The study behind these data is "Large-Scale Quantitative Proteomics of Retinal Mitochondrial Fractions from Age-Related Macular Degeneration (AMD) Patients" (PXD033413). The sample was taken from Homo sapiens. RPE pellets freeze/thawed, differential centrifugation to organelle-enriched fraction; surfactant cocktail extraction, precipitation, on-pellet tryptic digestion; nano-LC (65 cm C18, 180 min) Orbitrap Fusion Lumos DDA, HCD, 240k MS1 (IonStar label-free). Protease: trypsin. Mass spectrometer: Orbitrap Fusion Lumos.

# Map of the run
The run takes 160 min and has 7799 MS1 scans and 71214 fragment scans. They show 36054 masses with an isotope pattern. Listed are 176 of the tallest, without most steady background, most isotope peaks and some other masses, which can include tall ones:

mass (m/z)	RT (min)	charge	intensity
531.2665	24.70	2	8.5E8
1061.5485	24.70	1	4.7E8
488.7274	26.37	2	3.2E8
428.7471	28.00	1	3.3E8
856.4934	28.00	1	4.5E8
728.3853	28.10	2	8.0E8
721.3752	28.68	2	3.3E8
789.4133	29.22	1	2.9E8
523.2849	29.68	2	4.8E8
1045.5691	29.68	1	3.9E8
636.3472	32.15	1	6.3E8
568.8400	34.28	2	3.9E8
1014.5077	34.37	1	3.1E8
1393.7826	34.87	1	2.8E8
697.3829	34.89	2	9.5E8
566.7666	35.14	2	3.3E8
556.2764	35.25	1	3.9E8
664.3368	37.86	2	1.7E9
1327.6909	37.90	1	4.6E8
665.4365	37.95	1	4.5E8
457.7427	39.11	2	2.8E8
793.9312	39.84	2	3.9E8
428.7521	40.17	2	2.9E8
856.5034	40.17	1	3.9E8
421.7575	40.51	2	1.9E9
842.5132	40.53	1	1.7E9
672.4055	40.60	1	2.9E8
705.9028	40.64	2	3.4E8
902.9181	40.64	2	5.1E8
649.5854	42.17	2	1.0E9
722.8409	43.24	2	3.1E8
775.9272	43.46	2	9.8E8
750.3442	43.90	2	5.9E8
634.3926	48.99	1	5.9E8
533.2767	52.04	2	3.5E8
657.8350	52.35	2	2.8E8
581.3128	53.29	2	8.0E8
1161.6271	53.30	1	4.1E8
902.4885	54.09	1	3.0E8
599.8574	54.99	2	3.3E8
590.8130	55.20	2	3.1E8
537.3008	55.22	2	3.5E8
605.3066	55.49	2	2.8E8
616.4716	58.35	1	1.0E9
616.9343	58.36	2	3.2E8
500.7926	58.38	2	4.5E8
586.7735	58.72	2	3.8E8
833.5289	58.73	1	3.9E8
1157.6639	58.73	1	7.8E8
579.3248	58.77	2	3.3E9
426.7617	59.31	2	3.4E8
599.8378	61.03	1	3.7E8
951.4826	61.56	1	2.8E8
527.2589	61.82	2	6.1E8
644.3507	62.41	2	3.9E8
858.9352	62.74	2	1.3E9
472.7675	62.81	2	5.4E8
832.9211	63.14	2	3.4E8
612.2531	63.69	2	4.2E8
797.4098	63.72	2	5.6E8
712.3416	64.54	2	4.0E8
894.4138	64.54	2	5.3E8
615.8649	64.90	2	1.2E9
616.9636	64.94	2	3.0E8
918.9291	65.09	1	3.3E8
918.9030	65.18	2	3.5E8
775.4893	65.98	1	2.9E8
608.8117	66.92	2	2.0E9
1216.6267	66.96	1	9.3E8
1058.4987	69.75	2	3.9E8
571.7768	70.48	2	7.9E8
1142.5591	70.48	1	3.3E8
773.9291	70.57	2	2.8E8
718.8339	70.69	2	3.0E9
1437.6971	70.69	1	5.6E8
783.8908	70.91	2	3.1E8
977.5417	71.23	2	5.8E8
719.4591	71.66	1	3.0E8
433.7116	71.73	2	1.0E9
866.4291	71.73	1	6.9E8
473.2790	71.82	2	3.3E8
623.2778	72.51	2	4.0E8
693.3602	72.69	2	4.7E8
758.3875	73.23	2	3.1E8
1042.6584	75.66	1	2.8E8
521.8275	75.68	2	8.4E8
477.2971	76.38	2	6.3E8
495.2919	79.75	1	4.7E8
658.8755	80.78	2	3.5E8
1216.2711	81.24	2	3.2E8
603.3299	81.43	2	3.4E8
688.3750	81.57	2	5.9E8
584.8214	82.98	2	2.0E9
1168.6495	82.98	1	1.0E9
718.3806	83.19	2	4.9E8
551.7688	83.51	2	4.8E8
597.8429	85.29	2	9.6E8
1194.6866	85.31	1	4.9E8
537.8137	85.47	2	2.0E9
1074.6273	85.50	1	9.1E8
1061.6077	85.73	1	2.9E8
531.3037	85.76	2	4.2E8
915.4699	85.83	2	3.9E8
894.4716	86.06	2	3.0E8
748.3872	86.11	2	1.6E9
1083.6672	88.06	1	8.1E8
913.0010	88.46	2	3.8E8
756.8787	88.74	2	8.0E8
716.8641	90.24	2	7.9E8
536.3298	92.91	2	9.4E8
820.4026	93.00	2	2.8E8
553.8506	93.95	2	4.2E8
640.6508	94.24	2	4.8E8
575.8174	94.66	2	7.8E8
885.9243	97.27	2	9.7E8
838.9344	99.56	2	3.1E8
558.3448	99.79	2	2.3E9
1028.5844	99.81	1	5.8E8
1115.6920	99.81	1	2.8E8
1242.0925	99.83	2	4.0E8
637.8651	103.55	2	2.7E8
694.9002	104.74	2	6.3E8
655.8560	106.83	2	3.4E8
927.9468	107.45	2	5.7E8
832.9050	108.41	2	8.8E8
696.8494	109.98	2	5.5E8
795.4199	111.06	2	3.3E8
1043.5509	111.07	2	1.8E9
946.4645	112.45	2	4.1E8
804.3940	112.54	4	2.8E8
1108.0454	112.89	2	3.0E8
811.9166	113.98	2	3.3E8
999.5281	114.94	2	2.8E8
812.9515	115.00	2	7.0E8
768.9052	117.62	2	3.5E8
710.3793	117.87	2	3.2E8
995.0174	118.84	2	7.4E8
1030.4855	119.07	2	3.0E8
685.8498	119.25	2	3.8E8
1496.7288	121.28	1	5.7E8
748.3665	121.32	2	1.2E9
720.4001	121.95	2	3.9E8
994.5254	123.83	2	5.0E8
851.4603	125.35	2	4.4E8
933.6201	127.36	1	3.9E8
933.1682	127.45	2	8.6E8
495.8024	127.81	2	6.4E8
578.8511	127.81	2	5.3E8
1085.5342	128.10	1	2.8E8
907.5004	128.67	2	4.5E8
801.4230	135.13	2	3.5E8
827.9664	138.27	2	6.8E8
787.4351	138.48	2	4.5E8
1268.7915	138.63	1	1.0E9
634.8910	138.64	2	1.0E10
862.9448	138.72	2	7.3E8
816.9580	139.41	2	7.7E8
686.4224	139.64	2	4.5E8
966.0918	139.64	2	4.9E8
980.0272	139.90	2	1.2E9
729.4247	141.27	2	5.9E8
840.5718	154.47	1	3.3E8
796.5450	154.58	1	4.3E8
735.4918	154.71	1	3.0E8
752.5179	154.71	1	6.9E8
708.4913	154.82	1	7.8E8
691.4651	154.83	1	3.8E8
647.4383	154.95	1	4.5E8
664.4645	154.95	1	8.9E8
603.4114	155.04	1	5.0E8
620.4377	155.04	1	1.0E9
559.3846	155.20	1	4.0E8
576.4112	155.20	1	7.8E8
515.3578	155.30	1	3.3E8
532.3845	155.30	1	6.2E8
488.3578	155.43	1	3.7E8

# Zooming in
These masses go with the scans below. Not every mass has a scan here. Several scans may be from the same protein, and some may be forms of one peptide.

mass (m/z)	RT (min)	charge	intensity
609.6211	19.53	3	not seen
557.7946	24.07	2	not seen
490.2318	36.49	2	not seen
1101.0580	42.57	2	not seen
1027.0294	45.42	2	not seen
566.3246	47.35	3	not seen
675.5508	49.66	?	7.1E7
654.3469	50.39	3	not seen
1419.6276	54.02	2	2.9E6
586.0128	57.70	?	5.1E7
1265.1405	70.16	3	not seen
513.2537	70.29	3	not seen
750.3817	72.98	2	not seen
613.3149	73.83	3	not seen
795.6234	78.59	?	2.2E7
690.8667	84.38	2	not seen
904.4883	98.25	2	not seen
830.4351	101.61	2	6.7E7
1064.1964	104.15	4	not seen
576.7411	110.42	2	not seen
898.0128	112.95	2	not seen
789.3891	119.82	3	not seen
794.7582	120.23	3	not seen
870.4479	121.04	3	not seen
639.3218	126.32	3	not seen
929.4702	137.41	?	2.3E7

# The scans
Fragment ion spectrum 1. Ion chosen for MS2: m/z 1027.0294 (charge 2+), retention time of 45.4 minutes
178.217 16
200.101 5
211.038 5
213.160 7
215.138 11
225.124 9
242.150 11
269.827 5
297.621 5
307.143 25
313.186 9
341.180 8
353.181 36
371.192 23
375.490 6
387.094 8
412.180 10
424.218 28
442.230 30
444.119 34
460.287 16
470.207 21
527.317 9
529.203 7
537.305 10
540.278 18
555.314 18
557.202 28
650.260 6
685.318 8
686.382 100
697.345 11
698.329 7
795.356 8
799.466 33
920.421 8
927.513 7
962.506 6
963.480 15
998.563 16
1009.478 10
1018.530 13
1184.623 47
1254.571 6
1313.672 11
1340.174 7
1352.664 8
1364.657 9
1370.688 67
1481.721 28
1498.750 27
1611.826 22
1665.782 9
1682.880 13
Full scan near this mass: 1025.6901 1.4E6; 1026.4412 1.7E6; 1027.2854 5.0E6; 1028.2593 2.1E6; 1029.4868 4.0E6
Fragment annotation: {"y4": 460.287, "y6": 686.382, "y7": 799.466, "y8": 927.513, "y9": 998.563, "y11": 1184.623, "y12": 1313.672, "y13": 1370.688, "y14": 1498.750, "y15": 1611.826, "y16": 1682.880, "y18^2": 962.506, "b3": 371.192, "b4": 442.230, "b5": 555.314, "y13-H2O": 1352.664, "y14-NH3": 1481.721, "b2-H2O": 225.124, "b3-H2O": 353.181, "b4-H2O": 424.218, "b5-H2O": 537.305, "a2": 215.138, "a5": 527.317, "precursor-NH3^2": 1018.530, "internal QA": 200.101, "internal LQ": 242.150, "internal LQA": 313.186, "internal PEGQ": 412.180, "internal PEGQK": 540.278}
Best hit: ELQALQGEGEAQLPEGQKK [0.99]
Protein: Unconventional myosin-VIIa (MYO7A, Q13402)

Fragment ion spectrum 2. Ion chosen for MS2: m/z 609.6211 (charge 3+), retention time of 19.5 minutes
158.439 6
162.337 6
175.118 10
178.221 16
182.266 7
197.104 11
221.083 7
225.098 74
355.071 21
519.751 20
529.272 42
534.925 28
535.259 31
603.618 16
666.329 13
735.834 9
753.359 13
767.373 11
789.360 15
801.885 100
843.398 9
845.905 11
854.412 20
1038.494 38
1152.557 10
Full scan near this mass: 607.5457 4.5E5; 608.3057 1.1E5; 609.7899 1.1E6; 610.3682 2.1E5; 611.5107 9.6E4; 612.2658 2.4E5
Fragment annotation: {"y1": 175.118, "y5": 529.272, "y6": 666.329, "y7": 767.373, "y8": 854.412, "y10": 1038.494, "y10^2": 519.751, "y14^2": 753.359, "y15^2": 801.885, "y15^3": 534.925, "b2": 225.098, "b7": 789.360, "a2": 197.104, "precursor-H2O^3": 603.618, "y15^3 iso1": 535.259}
Best hit: HSPPQQNPSSTHGPAER [0.99]
Protein: Sphingomyelin phosphodiesterase 2 (SMPD2, O60906)

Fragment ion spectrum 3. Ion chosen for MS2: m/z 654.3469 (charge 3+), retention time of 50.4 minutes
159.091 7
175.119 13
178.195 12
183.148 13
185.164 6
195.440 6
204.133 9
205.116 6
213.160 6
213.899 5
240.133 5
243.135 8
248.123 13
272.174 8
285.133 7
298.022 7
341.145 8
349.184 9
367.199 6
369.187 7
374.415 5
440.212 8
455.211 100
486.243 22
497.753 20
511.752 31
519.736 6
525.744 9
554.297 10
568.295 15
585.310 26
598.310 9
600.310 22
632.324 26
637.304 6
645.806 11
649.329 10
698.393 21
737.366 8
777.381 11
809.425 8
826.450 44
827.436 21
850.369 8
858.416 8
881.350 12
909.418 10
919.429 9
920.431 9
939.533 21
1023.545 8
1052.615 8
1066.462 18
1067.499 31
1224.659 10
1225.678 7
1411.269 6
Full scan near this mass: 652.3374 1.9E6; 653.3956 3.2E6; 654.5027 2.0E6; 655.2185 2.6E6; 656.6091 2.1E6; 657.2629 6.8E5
Fragment annotation: {"y1": 175.119, "y3": 349.184, "y4": 486.243, "y5": 585.310, "y6": 698.393, "y7": 826.450, "y8": 939.533, "y9": 1052.615, "y11": 1224.659, "b5": 600.310, "b6": 737.366, "b6^2": 369.187, "b8": 909.418, "b8^2": 455.211, "b9^2": 511.752, "b10^2": 568.295, "b11^2": 632.324, "y7-NH3": 809.425, "internal LV-CO": 185.164, "internal LV": 213.160}
Best hit: NRDTLHGDIIQLVHSSR [0.99]
Protein: Unconventional myosin-VIIa (MYO7A, Q13402)

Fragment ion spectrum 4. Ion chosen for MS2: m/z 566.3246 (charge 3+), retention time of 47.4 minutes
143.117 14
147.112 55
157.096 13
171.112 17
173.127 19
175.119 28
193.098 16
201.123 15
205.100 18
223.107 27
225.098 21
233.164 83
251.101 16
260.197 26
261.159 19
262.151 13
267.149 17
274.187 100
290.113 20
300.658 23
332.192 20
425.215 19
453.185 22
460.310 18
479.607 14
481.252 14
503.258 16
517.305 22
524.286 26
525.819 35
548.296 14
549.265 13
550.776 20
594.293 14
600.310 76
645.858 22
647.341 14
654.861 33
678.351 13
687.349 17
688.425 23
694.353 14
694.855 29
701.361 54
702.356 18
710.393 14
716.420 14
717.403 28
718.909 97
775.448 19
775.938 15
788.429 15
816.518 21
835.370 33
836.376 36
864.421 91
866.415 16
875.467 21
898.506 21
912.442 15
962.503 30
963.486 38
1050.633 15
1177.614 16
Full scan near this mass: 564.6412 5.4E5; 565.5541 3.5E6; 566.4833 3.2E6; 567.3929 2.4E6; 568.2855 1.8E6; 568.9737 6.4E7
Fragment annotation: {"y1": 147.112, "y2": 260.197, "y4": 460.310, "y6": 688.425, "y7": 816.518, "y9": 1050.633, "y9^2": 525.819, "y11^2": 654.861, "y12^2": 718.909, "y12^3": 479.607, "y13^2": 775.448, "b2": 261.159, "b5": 647.341, "b13^2": 775.938, "y9-NH3^2": 517.305, "y11-H2O^2": 645.858, "b7-NH3": 864.421, "b12-H2O^2": 710.393, "a2": 233.164}
Best hit: FLKEEPHKLDSLLK [0.99]
Protein: Sickle tail protein homolog (KIAA1217, Q5T5P2)
Apparently also in the isolation window: GSYSLSHVYTPNDVR/3 at m/z 565.61, with y1 175.119, y2 274.187, y4 503.258, y5 600.310, y6 701.361, y8 963.486

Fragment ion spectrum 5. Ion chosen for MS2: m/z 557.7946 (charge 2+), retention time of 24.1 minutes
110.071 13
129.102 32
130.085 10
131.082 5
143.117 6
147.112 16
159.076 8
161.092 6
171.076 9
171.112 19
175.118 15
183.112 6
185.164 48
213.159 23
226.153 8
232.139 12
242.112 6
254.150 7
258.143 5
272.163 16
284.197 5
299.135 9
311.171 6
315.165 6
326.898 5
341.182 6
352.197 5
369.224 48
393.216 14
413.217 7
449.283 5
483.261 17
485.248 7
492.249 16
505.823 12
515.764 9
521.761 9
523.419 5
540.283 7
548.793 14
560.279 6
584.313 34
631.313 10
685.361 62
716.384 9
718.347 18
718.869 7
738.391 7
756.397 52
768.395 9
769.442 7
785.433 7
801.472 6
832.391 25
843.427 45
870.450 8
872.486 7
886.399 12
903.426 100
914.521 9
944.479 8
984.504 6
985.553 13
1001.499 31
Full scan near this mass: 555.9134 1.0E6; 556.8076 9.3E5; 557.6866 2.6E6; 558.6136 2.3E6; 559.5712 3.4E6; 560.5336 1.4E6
Fragment annotation: {"y1": 175.118, "y3": 369.224, "y4": 483.261, "y5": 584.313, "y6": 685.361, "y7": 756.397, "y9": 944.479, "y10": 1001.499, "b2": 171.112, "b3": 272.163, "y3-NH3": 352.197, "y7-H2O": 738.391, "y8-H2O^2": 413.217, "y10-H2O^2": 492.249, "b3-H2O": 254.150, "b4-H2O": 341.182, "a2": 143.117, "precursor-H2O^2": 548.793, "internal GT-CO": 131.082, "internal GT": 159.076}
Best hit: LGTSATTNPPR [0.99]
Protein: GPI ethanolamine phosphate transferase 3, catalytic subunit (PIGO, Q8TEQ8)

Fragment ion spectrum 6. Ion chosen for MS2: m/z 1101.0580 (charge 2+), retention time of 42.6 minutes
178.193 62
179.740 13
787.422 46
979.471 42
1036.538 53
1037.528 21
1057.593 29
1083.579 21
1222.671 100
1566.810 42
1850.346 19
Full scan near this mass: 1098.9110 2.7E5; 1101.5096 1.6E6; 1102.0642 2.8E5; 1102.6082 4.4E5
Fragment annotation: {"y7": 787.422, "y11": 1222.671, "y14": 1566.810, "b8": 979.471}
Best hit: LQQQHSEQPPLQPSPVMTR [0.60]
Protein: Torsin-1A-interacting protein 1 (TOR1AIP1, Q5JTV8), if the peptide is right

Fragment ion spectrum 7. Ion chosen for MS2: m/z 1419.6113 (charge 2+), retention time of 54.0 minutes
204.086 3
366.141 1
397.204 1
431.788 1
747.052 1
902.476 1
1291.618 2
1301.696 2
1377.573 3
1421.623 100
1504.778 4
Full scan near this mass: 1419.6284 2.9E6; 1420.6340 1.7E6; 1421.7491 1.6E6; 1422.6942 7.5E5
Fragment annotation: {"y12": 1421.623}
Best hit: M[+15.9949]SQKQEEENPAEETGEEKQDTQEK [0.60]
Protein: Alpha-endosulfine (ENSA, O43768), if the peptide is right

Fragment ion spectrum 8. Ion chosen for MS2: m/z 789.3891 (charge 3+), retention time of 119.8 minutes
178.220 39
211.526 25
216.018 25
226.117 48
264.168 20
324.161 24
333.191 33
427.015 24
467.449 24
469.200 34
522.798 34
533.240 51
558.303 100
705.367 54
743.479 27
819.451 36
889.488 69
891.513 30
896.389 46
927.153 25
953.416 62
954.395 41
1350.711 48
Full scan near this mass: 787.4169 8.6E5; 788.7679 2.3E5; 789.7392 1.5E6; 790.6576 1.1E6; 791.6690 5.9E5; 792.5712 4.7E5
Fragment annotation: {"y2": 333.191, "y4": 558.303, "y5": 705.367, "y7": 889.488, "b10": 896.389, "b11": 953.416, "internal AGP": 226.117}
Best hit: SPPPAC[+57.0215]ASGAGPADQLALFPQWK [0.90]
Protein: UDP-GalNAc:beta-1,3-N-acetylgalactosaminyltransferase 2 (B3GALNT2, Q8NCR0)

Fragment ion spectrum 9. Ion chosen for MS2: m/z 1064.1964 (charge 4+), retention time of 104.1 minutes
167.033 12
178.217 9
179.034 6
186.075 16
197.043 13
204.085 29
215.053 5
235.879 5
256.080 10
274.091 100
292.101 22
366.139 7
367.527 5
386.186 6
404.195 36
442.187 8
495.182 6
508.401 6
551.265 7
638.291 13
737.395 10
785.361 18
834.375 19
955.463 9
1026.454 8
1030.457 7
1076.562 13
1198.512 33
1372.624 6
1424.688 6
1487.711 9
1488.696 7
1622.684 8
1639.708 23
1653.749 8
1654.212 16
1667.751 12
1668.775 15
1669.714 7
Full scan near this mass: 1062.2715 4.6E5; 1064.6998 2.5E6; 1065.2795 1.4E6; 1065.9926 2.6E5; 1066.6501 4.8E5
Fragment annotation: none
Best hit: unassigned

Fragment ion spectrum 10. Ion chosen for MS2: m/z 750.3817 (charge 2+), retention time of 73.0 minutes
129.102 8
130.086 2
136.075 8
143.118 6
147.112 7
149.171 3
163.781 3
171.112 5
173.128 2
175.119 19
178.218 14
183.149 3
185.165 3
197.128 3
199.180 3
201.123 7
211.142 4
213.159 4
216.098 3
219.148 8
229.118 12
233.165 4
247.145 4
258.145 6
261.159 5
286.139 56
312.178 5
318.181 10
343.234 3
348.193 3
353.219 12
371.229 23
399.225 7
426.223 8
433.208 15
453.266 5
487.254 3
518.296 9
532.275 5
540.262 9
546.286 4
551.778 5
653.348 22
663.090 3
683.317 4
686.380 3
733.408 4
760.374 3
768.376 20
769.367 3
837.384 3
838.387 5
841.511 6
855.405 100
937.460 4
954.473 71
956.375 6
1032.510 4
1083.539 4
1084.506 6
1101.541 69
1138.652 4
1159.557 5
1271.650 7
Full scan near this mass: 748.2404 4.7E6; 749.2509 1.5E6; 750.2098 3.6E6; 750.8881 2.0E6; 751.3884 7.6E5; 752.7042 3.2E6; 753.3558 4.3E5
Fragment annotation: {"y1": 175.119, "y2": 312.178, "y4": 426.223, "y5": 540.262, "y6": 653.348, "y7": 768.376, "y8": 855.405, "y9": 954.473, "y10": 1101.541, "y12": 1271.650, "b2": 229.118, "b3": 286.139, "b4": 399.225, "b5": 546.286, "y10-H2O": 1083.539, "y10-NH3": 1084.506, "a2": 201.123, "a3": 258.145, "a4": 371.229, "a5": 518.296, "internal GL-CO": 143.118, "internal GL": 171.112, "internal FV-CO": 219.148, "internal LF-CO": 233.165, "internal FV": 247.145, "internal LF": 261.159, "internal GLF": 318.181, "internal DGLF": 433.208}
Best hit: LDGLFVSDLNGGHR [0.99]
Protein: Low-density lipoprotein receptor-related protein 2 (LRP2, P98164)

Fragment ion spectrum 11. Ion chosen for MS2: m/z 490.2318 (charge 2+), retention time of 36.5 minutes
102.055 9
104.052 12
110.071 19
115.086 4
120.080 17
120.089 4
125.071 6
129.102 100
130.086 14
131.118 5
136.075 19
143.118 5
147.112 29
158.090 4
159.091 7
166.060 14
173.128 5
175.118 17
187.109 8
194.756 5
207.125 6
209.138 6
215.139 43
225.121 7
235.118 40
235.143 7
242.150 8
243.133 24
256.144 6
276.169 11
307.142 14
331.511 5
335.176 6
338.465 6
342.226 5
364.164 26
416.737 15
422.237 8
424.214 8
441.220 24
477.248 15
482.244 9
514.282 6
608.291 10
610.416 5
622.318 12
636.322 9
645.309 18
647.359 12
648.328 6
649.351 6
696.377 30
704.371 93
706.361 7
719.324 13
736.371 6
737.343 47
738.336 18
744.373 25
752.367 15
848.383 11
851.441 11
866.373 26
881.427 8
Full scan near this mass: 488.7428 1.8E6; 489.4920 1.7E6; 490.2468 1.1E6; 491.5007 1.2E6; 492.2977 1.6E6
Fragment annotation: {"y1": 147.112, "y2": 307.142, "y3": 364.164, "y4": 477.248, "y5": 608.291, "y7": 866.373, "b2": 243.133, "y1-H2O": 129.102, "y1-NH3": 130.086, "y6-H2O": 719.324, "b2-H2O": 225.121, "a2": 215.139, "E immonium": 102.055, "M immonium": 104.052}
Best hit: LEEMLGC[+57.0215]K [0.99]
Protein: Dihydroxyacetone phosphate acyltransferase (GNPAT, O15228)

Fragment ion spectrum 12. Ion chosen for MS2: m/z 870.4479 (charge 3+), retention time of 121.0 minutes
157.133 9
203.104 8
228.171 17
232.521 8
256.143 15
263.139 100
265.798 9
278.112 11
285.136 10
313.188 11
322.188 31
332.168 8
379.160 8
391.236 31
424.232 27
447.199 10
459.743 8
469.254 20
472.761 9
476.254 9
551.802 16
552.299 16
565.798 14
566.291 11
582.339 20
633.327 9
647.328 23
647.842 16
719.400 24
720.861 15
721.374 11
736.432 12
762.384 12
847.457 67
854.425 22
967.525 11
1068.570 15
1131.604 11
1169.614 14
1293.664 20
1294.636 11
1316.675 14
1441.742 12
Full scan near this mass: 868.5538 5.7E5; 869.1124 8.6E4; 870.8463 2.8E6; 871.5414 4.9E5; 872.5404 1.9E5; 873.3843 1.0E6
Fragment annotation: {"y2": 263.139, "y3": 391.236, "y8": 967.525, "y9": 1068.570, "y10": 1169.614, "y11": 1316.675, "b3": 322.188, "b4": 469.254, "b5": 582.339, "b6": 719.400, "b7": 847.457, "b7^2": 424.232, "b8^2": 472.761, "b9^2": 565.798, "b10": 1293.664, "b10^2": 647.328, "b11^2": 720.861, "b12-H2O^2": 762.384, "a2": 157.133, "internal TT": 203.104, "internal VK": 228.171, "internal YN": 278.112, "internal HF": 285.136, "internal NVV": 313.188, "internal TYN": 379.160, "internal PWY": 447.199, "internal YNVV": 476.254}
Best hit: AIHFIHQPWYFTTTYNVVKPF [0.99]
Protein: Retinaldehyde-binding protein 1 (RLBP1, P12271)

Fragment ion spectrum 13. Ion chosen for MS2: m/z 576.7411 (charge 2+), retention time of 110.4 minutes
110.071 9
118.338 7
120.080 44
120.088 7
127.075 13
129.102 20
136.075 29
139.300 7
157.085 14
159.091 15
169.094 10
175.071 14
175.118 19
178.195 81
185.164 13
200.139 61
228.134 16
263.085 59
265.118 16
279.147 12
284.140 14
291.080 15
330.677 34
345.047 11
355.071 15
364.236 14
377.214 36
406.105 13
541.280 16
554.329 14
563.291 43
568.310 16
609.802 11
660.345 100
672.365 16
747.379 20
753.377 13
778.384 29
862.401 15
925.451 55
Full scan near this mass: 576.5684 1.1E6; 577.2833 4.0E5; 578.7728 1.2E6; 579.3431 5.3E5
Fragment annotation: {"y1": 175.118, "y6": 660.345, "y6^2": 330.677, "y7": 747.379, "b3": 406.105}
Best hit: [-17.0265]-QM[+15.9949]M[+15.9949]SATAQNR [0.85]
Protein: Sorting nexin-8 (SNX8, Q9Y5X2)

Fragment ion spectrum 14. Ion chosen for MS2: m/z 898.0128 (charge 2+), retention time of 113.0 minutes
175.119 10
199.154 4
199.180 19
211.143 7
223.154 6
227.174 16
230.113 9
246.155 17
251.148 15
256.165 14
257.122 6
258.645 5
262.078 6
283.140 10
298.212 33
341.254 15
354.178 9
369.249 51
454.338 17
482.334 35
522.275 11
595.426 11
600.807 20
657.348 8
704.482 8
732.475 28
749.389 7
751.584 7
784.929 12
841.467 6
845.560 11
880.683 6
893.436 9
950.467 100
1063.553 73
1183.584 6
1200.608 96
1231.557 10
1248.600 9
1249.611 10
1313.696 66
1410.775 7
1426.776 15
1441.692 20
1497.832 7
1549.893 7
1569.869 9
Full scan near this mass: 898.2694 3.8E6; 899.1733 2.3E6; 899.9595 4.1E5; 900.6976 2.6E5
Fragment annotation: {"y1": 175.119, "y2": 246.155, "y7": 893.436, "y8": 950.467, "y9": 1063.553, "y10": 1200.608, "y10^2": 600.807, "y11": 1313.696, "y11^2": 657.348, "y12": 1426.776, "y14^2": 784.929, "y15^2": 841.467, "b2": 227.174, "b3": 298.212, "b4": 369.249, "b5": 482.334, "b7": 732.475, "b8": 845.560, "y10-NH3": 1183.584, "a2": 199.180, "a4": 341.254, "a5": 454.338, "a7": 704.482, "internal LH-CO": 223.154, "internal LH": 251.148, "internal LAA": 256.165}
Best hit: LLAAILHLGNLQYEAR [0.99]
Protein: Unconventional myosin-VIIa (MYO7A, Q13402)

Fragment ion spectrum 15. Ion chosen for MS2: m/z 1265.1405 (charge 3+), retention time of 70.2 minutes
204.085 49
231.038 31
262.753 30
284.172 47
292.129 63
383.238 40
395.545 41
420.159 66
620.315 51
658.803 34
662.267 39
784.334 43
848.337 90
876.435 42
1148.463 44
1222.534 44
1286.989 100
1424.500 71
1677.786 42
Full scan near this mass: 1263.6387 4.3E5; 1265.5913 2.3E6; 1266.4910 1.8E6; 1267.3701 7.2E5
Fragment annotation: {"y2": 284.172, "y3": 383.238, "y8": 876.435, "y11": 1222.534, "b3": 420.159, "b5": 662.267, "b6": 848.337, "y10-NH3": 1148.463, "internal YQ": 292.129}
Best hit: C[+39.9949]IYQNWVC[+57.0215]DGEDDC[+57.0215]KDNGDEDGC[+57.0215]ESGPHDVHK [0.40]
Protein: Low-density lipoprotein receptor-related protein 2 (LRP2, P98164), if the peptide is right

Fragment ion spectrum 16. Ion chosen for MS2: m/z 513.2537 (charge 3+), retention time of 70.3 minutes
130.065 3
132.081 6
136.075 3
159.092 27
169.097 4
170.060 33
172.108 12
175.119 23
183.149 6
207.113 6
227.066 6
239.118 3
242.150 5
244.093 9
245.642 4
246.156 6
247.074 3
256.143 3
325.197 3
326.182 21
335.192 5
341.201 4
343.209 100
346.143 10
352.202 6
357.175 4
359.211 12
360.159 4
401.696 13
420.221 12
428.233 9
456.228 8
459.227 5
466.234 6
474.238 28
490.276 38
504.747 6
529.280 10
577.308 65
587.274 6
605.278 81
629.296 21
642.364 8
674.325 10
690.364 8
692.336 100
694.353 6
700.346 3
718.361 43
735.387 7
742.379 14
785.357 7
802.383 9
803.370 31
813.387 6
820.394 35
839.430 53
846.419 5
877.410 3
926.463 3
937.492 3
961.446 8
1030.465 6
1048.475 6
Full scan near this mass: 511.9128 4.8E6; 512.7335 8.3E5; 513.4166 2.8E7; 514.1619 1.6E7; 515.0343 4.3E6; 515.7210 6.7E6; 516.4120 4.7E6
Fragment annotation: {"y1": 175.119, "y2": 246.156, "y3": 343.209, "y3^2": 172.108, "y4": 490.276, "y4^2": 245.642, "y5": 577.308, "y6": 692.336, "y7": 820.394, "b3": 359.211, "b4": 474.238, "b5": 605.278, "b6": 718.361, "b7": 846.419, "b8": 961.446, "b9": 1048.475, "y3-H2O": 325.197, "y3-NH3": 326.182, "y6-H2O": 674.325, "y7-H2O": 802.383, "y7-NH3": 803.370, "y7-H2O^2": 401.696, "b3-H2O": 341.201, "b4-H2O": 456.228, "b6-H2O": 700.346, "b9-H2O": 1030.465, "a6": 690.364, "internal PA": 169.097, "internal LQ": 242.150, "internal QD": 244.093, "internal DM": 247.074, "internal MVD": 346.143, "internal LQD": 357.175, "internal DML": 360.159, "internal VDML": 459.227}
Best hit: KMVDMLQDSFPAR [0.99]
Protein: Retinaldehyde-binding protein 1 (RLBP1, P12271)

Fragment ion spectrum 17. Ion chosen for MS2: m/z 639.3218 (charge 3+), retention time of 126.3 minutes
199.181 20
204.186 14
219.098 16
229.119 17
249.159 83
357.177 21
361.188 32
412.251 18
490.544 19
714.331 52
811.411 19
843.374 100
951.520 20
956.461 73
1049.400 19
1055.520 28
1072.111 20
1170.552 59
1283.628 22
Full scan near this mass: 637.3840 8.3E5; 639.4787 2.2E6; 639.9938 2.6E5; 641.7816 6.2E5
Fragment annotation: {"y6": 714.331, "y7": 843.374, "y8": 956.461, "y9": 1055.520, "y10": 1170.552, "y11": 1283.628, "y14-H2O^2": 811.411, "a2": 249.159, "internal EV": 229.119, "internal QEV": 357.177}
Best hit: YLQEVIDVLETD[-18.0106]GHFR [0.25] / YLQEVIDVLET[-18.0106]DGHFR [0.10]
Positional isomers that this scan does not fully resolve.
Protein: Nucleobindin-1 (NUCB1, Q02818), if the peptide is right

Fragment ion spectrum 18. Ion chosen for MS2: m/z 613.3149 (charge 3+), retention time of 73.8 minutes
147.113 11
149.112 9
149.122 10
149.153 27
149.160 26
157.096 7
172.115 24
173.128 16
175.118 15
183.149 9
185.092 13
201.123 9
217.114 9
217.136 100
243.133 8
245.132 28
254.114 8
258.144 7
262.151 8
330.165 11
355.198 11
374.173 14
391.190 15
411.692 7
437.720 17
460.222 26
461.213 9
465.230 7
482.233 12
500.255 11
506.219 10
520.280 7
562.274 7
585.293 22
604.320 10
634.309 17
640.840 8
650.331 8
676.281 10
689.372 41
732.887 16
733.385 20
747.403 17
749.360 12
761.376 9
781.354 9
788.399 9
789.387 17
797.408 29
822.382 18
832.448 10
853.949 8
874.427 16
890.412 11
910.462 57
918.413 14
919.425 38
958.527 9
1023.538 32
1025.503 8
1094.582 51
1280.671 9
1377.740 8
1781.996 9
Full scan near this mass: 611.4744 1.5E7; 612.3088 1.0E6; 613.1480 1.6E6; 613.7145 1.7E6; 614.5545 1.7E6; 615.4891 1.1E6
Fragment annotation: {"y1": 175.118, "y2": 262.151, "y3": 391.190, "y4": 506.219, "y5": 634.309, "y6": 747.403, "y7": 910.462, "y8": 1023.538, "y9": 1094.582, "y11": 1280.671, "y11^2": 640.840, "y12": 1377.740, "y12^2": 689.372, "y13^2": 732.887, "y14^2": 797.408, "y15^2": 853.949, "b2": 245.132, "b3": 374.173, "y14-H2O^2": 788.399, "a2": 217.136, "internal SP-CO": 157.096, "internal SP": 185.092, "internal LE": 243.133, "internal SVA": 258.144, "internal LES": 330.165, "internal PSVA": 355.198, "y13^2 iso1": 733.385}
Best hit: MLESPSVAIYIKDESR [0.99]
Protein: Sickle tail protein homolog (KIAA1217, Q5T5P2)

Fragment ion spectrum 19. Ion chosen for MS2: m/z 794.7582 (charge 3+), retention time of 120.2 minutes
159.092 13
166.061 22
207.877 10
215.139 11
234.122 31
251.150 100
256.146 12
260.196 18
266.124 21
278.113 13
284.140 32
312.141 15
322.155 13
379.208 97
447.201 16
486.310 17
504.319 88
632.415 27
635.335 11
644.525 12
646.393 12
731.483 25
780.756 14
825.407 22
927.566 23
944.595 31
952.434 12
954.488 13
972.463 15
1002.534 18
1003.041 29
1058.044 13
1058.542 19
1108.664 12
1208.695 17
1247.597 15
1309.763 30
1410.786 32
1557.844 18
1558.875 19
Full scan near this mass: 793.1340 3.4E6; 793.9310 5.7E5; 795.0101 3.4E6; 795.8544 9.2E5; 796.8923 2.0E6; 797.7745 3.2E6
Fragment annotation: {"y2": 260.196, "y4": 504.319, "y5": 632.415, "y6": 731.483, "y8": 944.595, "y10": 1208.695, "y11": 1309.763, "y12": 1410.786, "y13": 1557.844, "y16^2": 1002.534, "b2": 251.150, "b3": 379.208, "b6": 825.407, "b7": 972.463, "y4-H2O": 486.310, "y8-NH3": 927.566, "y17-NH3^2": 1058.044, "internal PW-CO": 256.146, "internal HQ": 266.124, "internal YN": 278.113, "internal PW": 284.140, "internal PWY": 447.201, "W immonium": 159.092, "y16^2 iso1": 1003.041, "y17-NH3^2 iso1": 1058.542}
Best hit: IHQPWYFTTTYNVVKPFLK [0.99]
Protein: Retinaldehyde-binding protein 1 (RLBP1, P12271)

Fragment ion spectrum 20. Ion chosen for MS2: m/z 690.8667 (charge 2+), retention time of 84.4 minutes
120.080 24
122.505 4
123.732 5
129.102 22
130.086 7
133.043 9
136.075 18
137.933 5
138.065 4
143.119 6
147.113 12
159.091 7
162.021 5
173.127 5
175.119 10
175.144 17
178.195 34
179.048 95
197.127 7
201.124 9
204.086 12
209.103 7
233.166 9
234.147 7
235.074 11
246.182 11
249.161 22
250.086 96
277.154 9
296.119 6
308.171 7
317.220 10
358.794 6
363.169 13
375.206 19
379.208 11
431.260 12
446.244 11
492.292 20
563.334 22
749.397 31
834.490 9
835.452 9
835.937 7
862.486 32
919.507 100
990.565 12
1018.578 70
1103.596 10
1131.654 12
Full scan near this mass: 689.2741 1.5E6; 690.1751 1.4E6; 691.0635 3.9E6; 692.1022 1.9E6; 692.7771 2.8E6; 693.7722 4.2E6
Fragment annotation: {"y1": 179.048, "y2": 250.086, "y3": 363.169, "b3": 308.171, "b4": 379.208, "b5": 492.292, "b6": 563.334, "b8": 749.397, "b8^2": 375.206, "b9": 862.486, "b10": 919.507, "b11": 1018.578, "b12": 1131.654, "a2": 143.119, "a9": 834.490, "internal AH": 209.103, "C(cam) immonium": 133.043}
Best hit: VAHALAEGLGVIAC[+57.0215] [0.99]
Protein: Triosephosphate isomerase (TPI1, P60174)

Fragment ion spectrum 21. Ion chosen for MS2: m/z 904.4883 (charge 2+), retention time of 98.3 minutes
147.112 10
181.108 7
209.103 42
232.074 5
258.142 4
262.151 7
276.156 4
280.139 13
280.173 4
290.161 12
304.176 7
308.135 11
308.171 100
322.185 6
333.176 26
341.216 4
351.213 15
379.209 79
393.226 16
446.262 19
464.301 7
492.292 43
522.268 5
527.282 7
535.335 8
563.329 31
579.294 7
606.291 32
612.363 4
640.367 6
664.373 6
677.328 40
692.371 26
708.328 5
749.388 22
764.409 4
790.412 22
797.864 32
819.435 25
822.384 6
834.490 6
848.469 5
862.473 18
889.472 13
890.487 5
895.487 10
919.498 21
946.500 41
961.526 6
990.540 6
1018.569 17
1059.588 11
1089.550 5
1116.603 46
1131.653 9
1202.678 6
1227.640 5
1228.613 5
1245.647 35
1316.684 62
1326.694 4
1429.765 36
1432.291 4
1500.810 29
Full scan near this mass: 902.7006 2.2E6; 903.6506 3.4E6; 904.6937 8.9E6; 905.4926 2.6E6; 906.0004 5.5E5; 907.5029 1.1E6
Relative to scan 20, the neutral mass is about 427.24 Da heavier. Shared peaks include that scan's b4, b5, b6, b8, b9, b10, b11 and b12. Moved by the same mass: scan 20's y1 to 606.291 (y5 here), y2 to 677.328 (y6 here), y3 to 790.412 (y7 here).
Fragment annotation: {"y1": 147.112, "y2": 276.156, "y3": 333.176, "y4": 446.262, "y5": 606.291, "y6": 677.328, "y7": 790.412, "y8": 889.472, "y9": 946.500, "y10": 1059.588, "y11": 1116.603, "y12": 1245.647, "y13": 1316.684, "y14": 1429.765, "y15": 1500.810, "y16^2": 819.435, "b3": 308.171, "b4": 379.209, "b5": 492.292, "b6": 563.329, "b7": 692.371, "b8": 749.388, "b9": 862.473, "b10": 919.498, "b11": 1018.569, "b12": 1131.653, "b13": 1202.678, "y2-H2O": 258.142, "y12-H2O": 1227.640, "y12-NH3": 1228.613, "b3-H2O": 290.161, "a3": 280.173, "a4": 351.213, "a6": 535.335, "a7": 664.373, "precursor-H2O^2": 895.487, "internal AH-CO": 181.108, "internal AH": 209.103, "internal AC[+57.0215]": 232.074, "internal AHA": 280.139, "internal HAL": 322.185, "internal GVIA": 341.216, "internal AHAL": 393.226}
Best hit: VAHALAEGLGVIAC[+57.0215]IGEK [0.99]
Protein: Triosephosphate isomerase (TPI1, P60174)

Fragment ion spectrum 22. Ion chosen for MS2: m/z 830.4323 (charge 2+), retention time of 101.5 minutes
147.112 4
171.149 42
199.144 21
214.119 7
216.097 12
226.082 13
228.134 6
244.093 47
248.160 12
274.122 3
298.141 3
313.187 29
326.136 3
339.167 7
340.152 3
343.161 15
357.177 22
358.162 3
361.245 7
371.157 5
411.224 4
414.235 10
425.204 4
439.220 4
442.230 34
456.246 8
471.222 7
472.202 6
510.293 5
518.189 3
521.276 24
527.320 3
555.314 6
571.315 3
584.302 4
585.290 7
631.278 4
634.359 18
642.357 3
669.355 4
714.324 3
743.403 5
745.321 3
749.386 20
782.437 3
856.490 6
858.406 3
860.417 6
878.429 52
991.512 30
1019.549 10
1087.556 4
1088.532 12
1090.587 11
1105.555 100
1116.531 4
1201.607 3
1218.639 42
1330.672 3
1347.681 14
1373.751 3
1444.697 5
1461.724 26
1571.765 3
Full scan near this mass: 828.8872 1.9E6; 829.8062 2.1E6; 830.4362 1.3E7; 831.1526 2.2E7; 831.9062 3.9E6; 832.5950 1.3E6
Fragment annotation: {"y1": 147.112, "y2": 248.160, "y3": 361.245, "y4": 521.276, "y5": 634.359, "y6": 749.386, "y7": 878.429, "y8": 991.512, "y9": 1105.555, "y10": 1218.639, "y11": 1347.681, "y12": 1461.724, "b2": 199.144, "b3": 313.187, "b4": 442.230, "b5": 555.314, "b6": 669.355, "b7": 782.437, "y7-H2O": 860.417, "y9-NH3": 1088.532, "y10-NH3": 1201.607, "y12-NH3": 1444.697, "b4-NH3": 425.204, "a2": 171.149, "a4": 414.235, "a5": 527.320, "internal VN": 214.119, "internal NE-CO": 216.097, "internal NE-H2O": 226.082, "internal IN": 228.134, "internal NE": 244.093, "internal LC[+57.0215]": 274.122, "internal NEI-H2O": 339.167, "internal IED-H2O": 340.152, "internal VNE": 343.161, "internal NEI": 357.177, "internal IED": 358.162, "internal VNEI": 456.246, "internal NEIN": 471.222, "internal NIED": 472.202, "internal EDLC[+57.0215]": 518.189}
Best hit: VVNEINIEDLC[+57.0215]LTK [0.99]
Protein: CDGSH iron-sulfur domain-containing protein 2 (CISD2, Q8N5K1)

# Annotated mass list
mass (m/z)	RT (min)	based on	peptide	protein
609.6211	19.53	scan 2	HSPPQQNPSSTHGPAER	SMPD2
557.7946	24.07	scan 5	LGTSATTNPPR	PIGO
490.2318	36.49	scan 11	LEEMLGC[+57.0215]K	GNPAT
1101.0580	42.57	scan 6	LQQQHSEQPPLQPSPVMTR (uncertain)	TOR1AIP1, if the peptide is right
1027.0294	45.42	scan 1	ELQALQGEGEAQLPEGQKK	MYO7A
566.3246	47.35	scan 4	FLKEEPHKLDSLLK	KIAA1217
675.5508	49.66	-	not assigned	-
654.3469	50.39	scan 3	NRDTLHGDIIQLVHSSR	MYO7A
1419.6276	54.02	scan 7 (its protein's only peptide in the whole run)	M[+15.9949]SQKQEEENPAEETGEEKQDTQEK (uncertain)	ENSA, if the peptide is right (rests on one peptide)
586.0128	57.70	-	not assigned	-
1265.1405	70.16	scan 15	C[+39.9949]IYQNWVC[+57.0215]DGEDDC[+57.0215]KDNGDEDGC[+57.0215]ESGPHDVHK (only a guess)	LRP2, if the peptide is right
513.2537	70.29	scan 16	KMVDMLQDSFPAR	RLBP1
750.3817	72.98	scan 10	LDGLFVSDLNGGHR	LRP2
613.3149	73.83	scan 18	MLESPSVAIYIKDESR	KIAA1217
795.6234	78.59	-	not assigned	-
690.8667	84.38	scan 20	VAHALAEGLGVIAC[+57.0215]	TPI1
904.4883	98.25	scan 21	VAHALAEGLGVIAC[+57.0215]IGEK	TPI1
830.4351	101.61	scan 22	VVNEINIEDLC[+57.0215]LTK	CISD2
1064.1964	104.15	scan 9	not assigned	-
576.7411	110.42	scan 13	[-17.0265]-QM[+15.9949]M[+15.9949]SATAQNR	SNX8
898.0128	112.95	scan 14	LLAAILHLGNLQYEAR	MYO7A
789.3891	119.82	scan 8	SPPPAC[+57.0215]ASGAGPADQLALFPQWK	B3GALNT2
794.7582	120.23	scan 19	IHQPWYFTTTYNVVKPFLK	RLBP1
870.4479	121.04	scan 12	AIHFIHQPWYFTTTYNVVKPF	RLBP1
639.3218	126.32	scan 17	YLQEVIDVLETD[-18.0106]GHFR (only a guess)	NUCB1, if the peptide is right
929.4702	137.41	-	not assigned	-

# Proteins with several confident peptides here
- Scans 1, 3 and 14: 3 peptides of Unconventional myosin-VIIa (MYO7A, Q13402). These scans cover residues 321-336, 569-585 and 1086-1104 of its 2215 residues.
- Scans 4 and 18: 2 peptides of Sickle tail protein homolog (KIAA1217, Q5T5P2). These scans cover residues 226-241 and 792-805 of its 1943 residues.
- Scans 12, 16 and 19: 3 peptides of Retinaldehyde-binding protein 1 (RLBP1, P12271). These scans cover residues 222-234 and 237-259 of its 317 residues.
- Scans 20 and 21: 2 peptides of Triosephosphate isomerase (TPI1, P60174). These scans cover residues 114-131 of its 249 residues.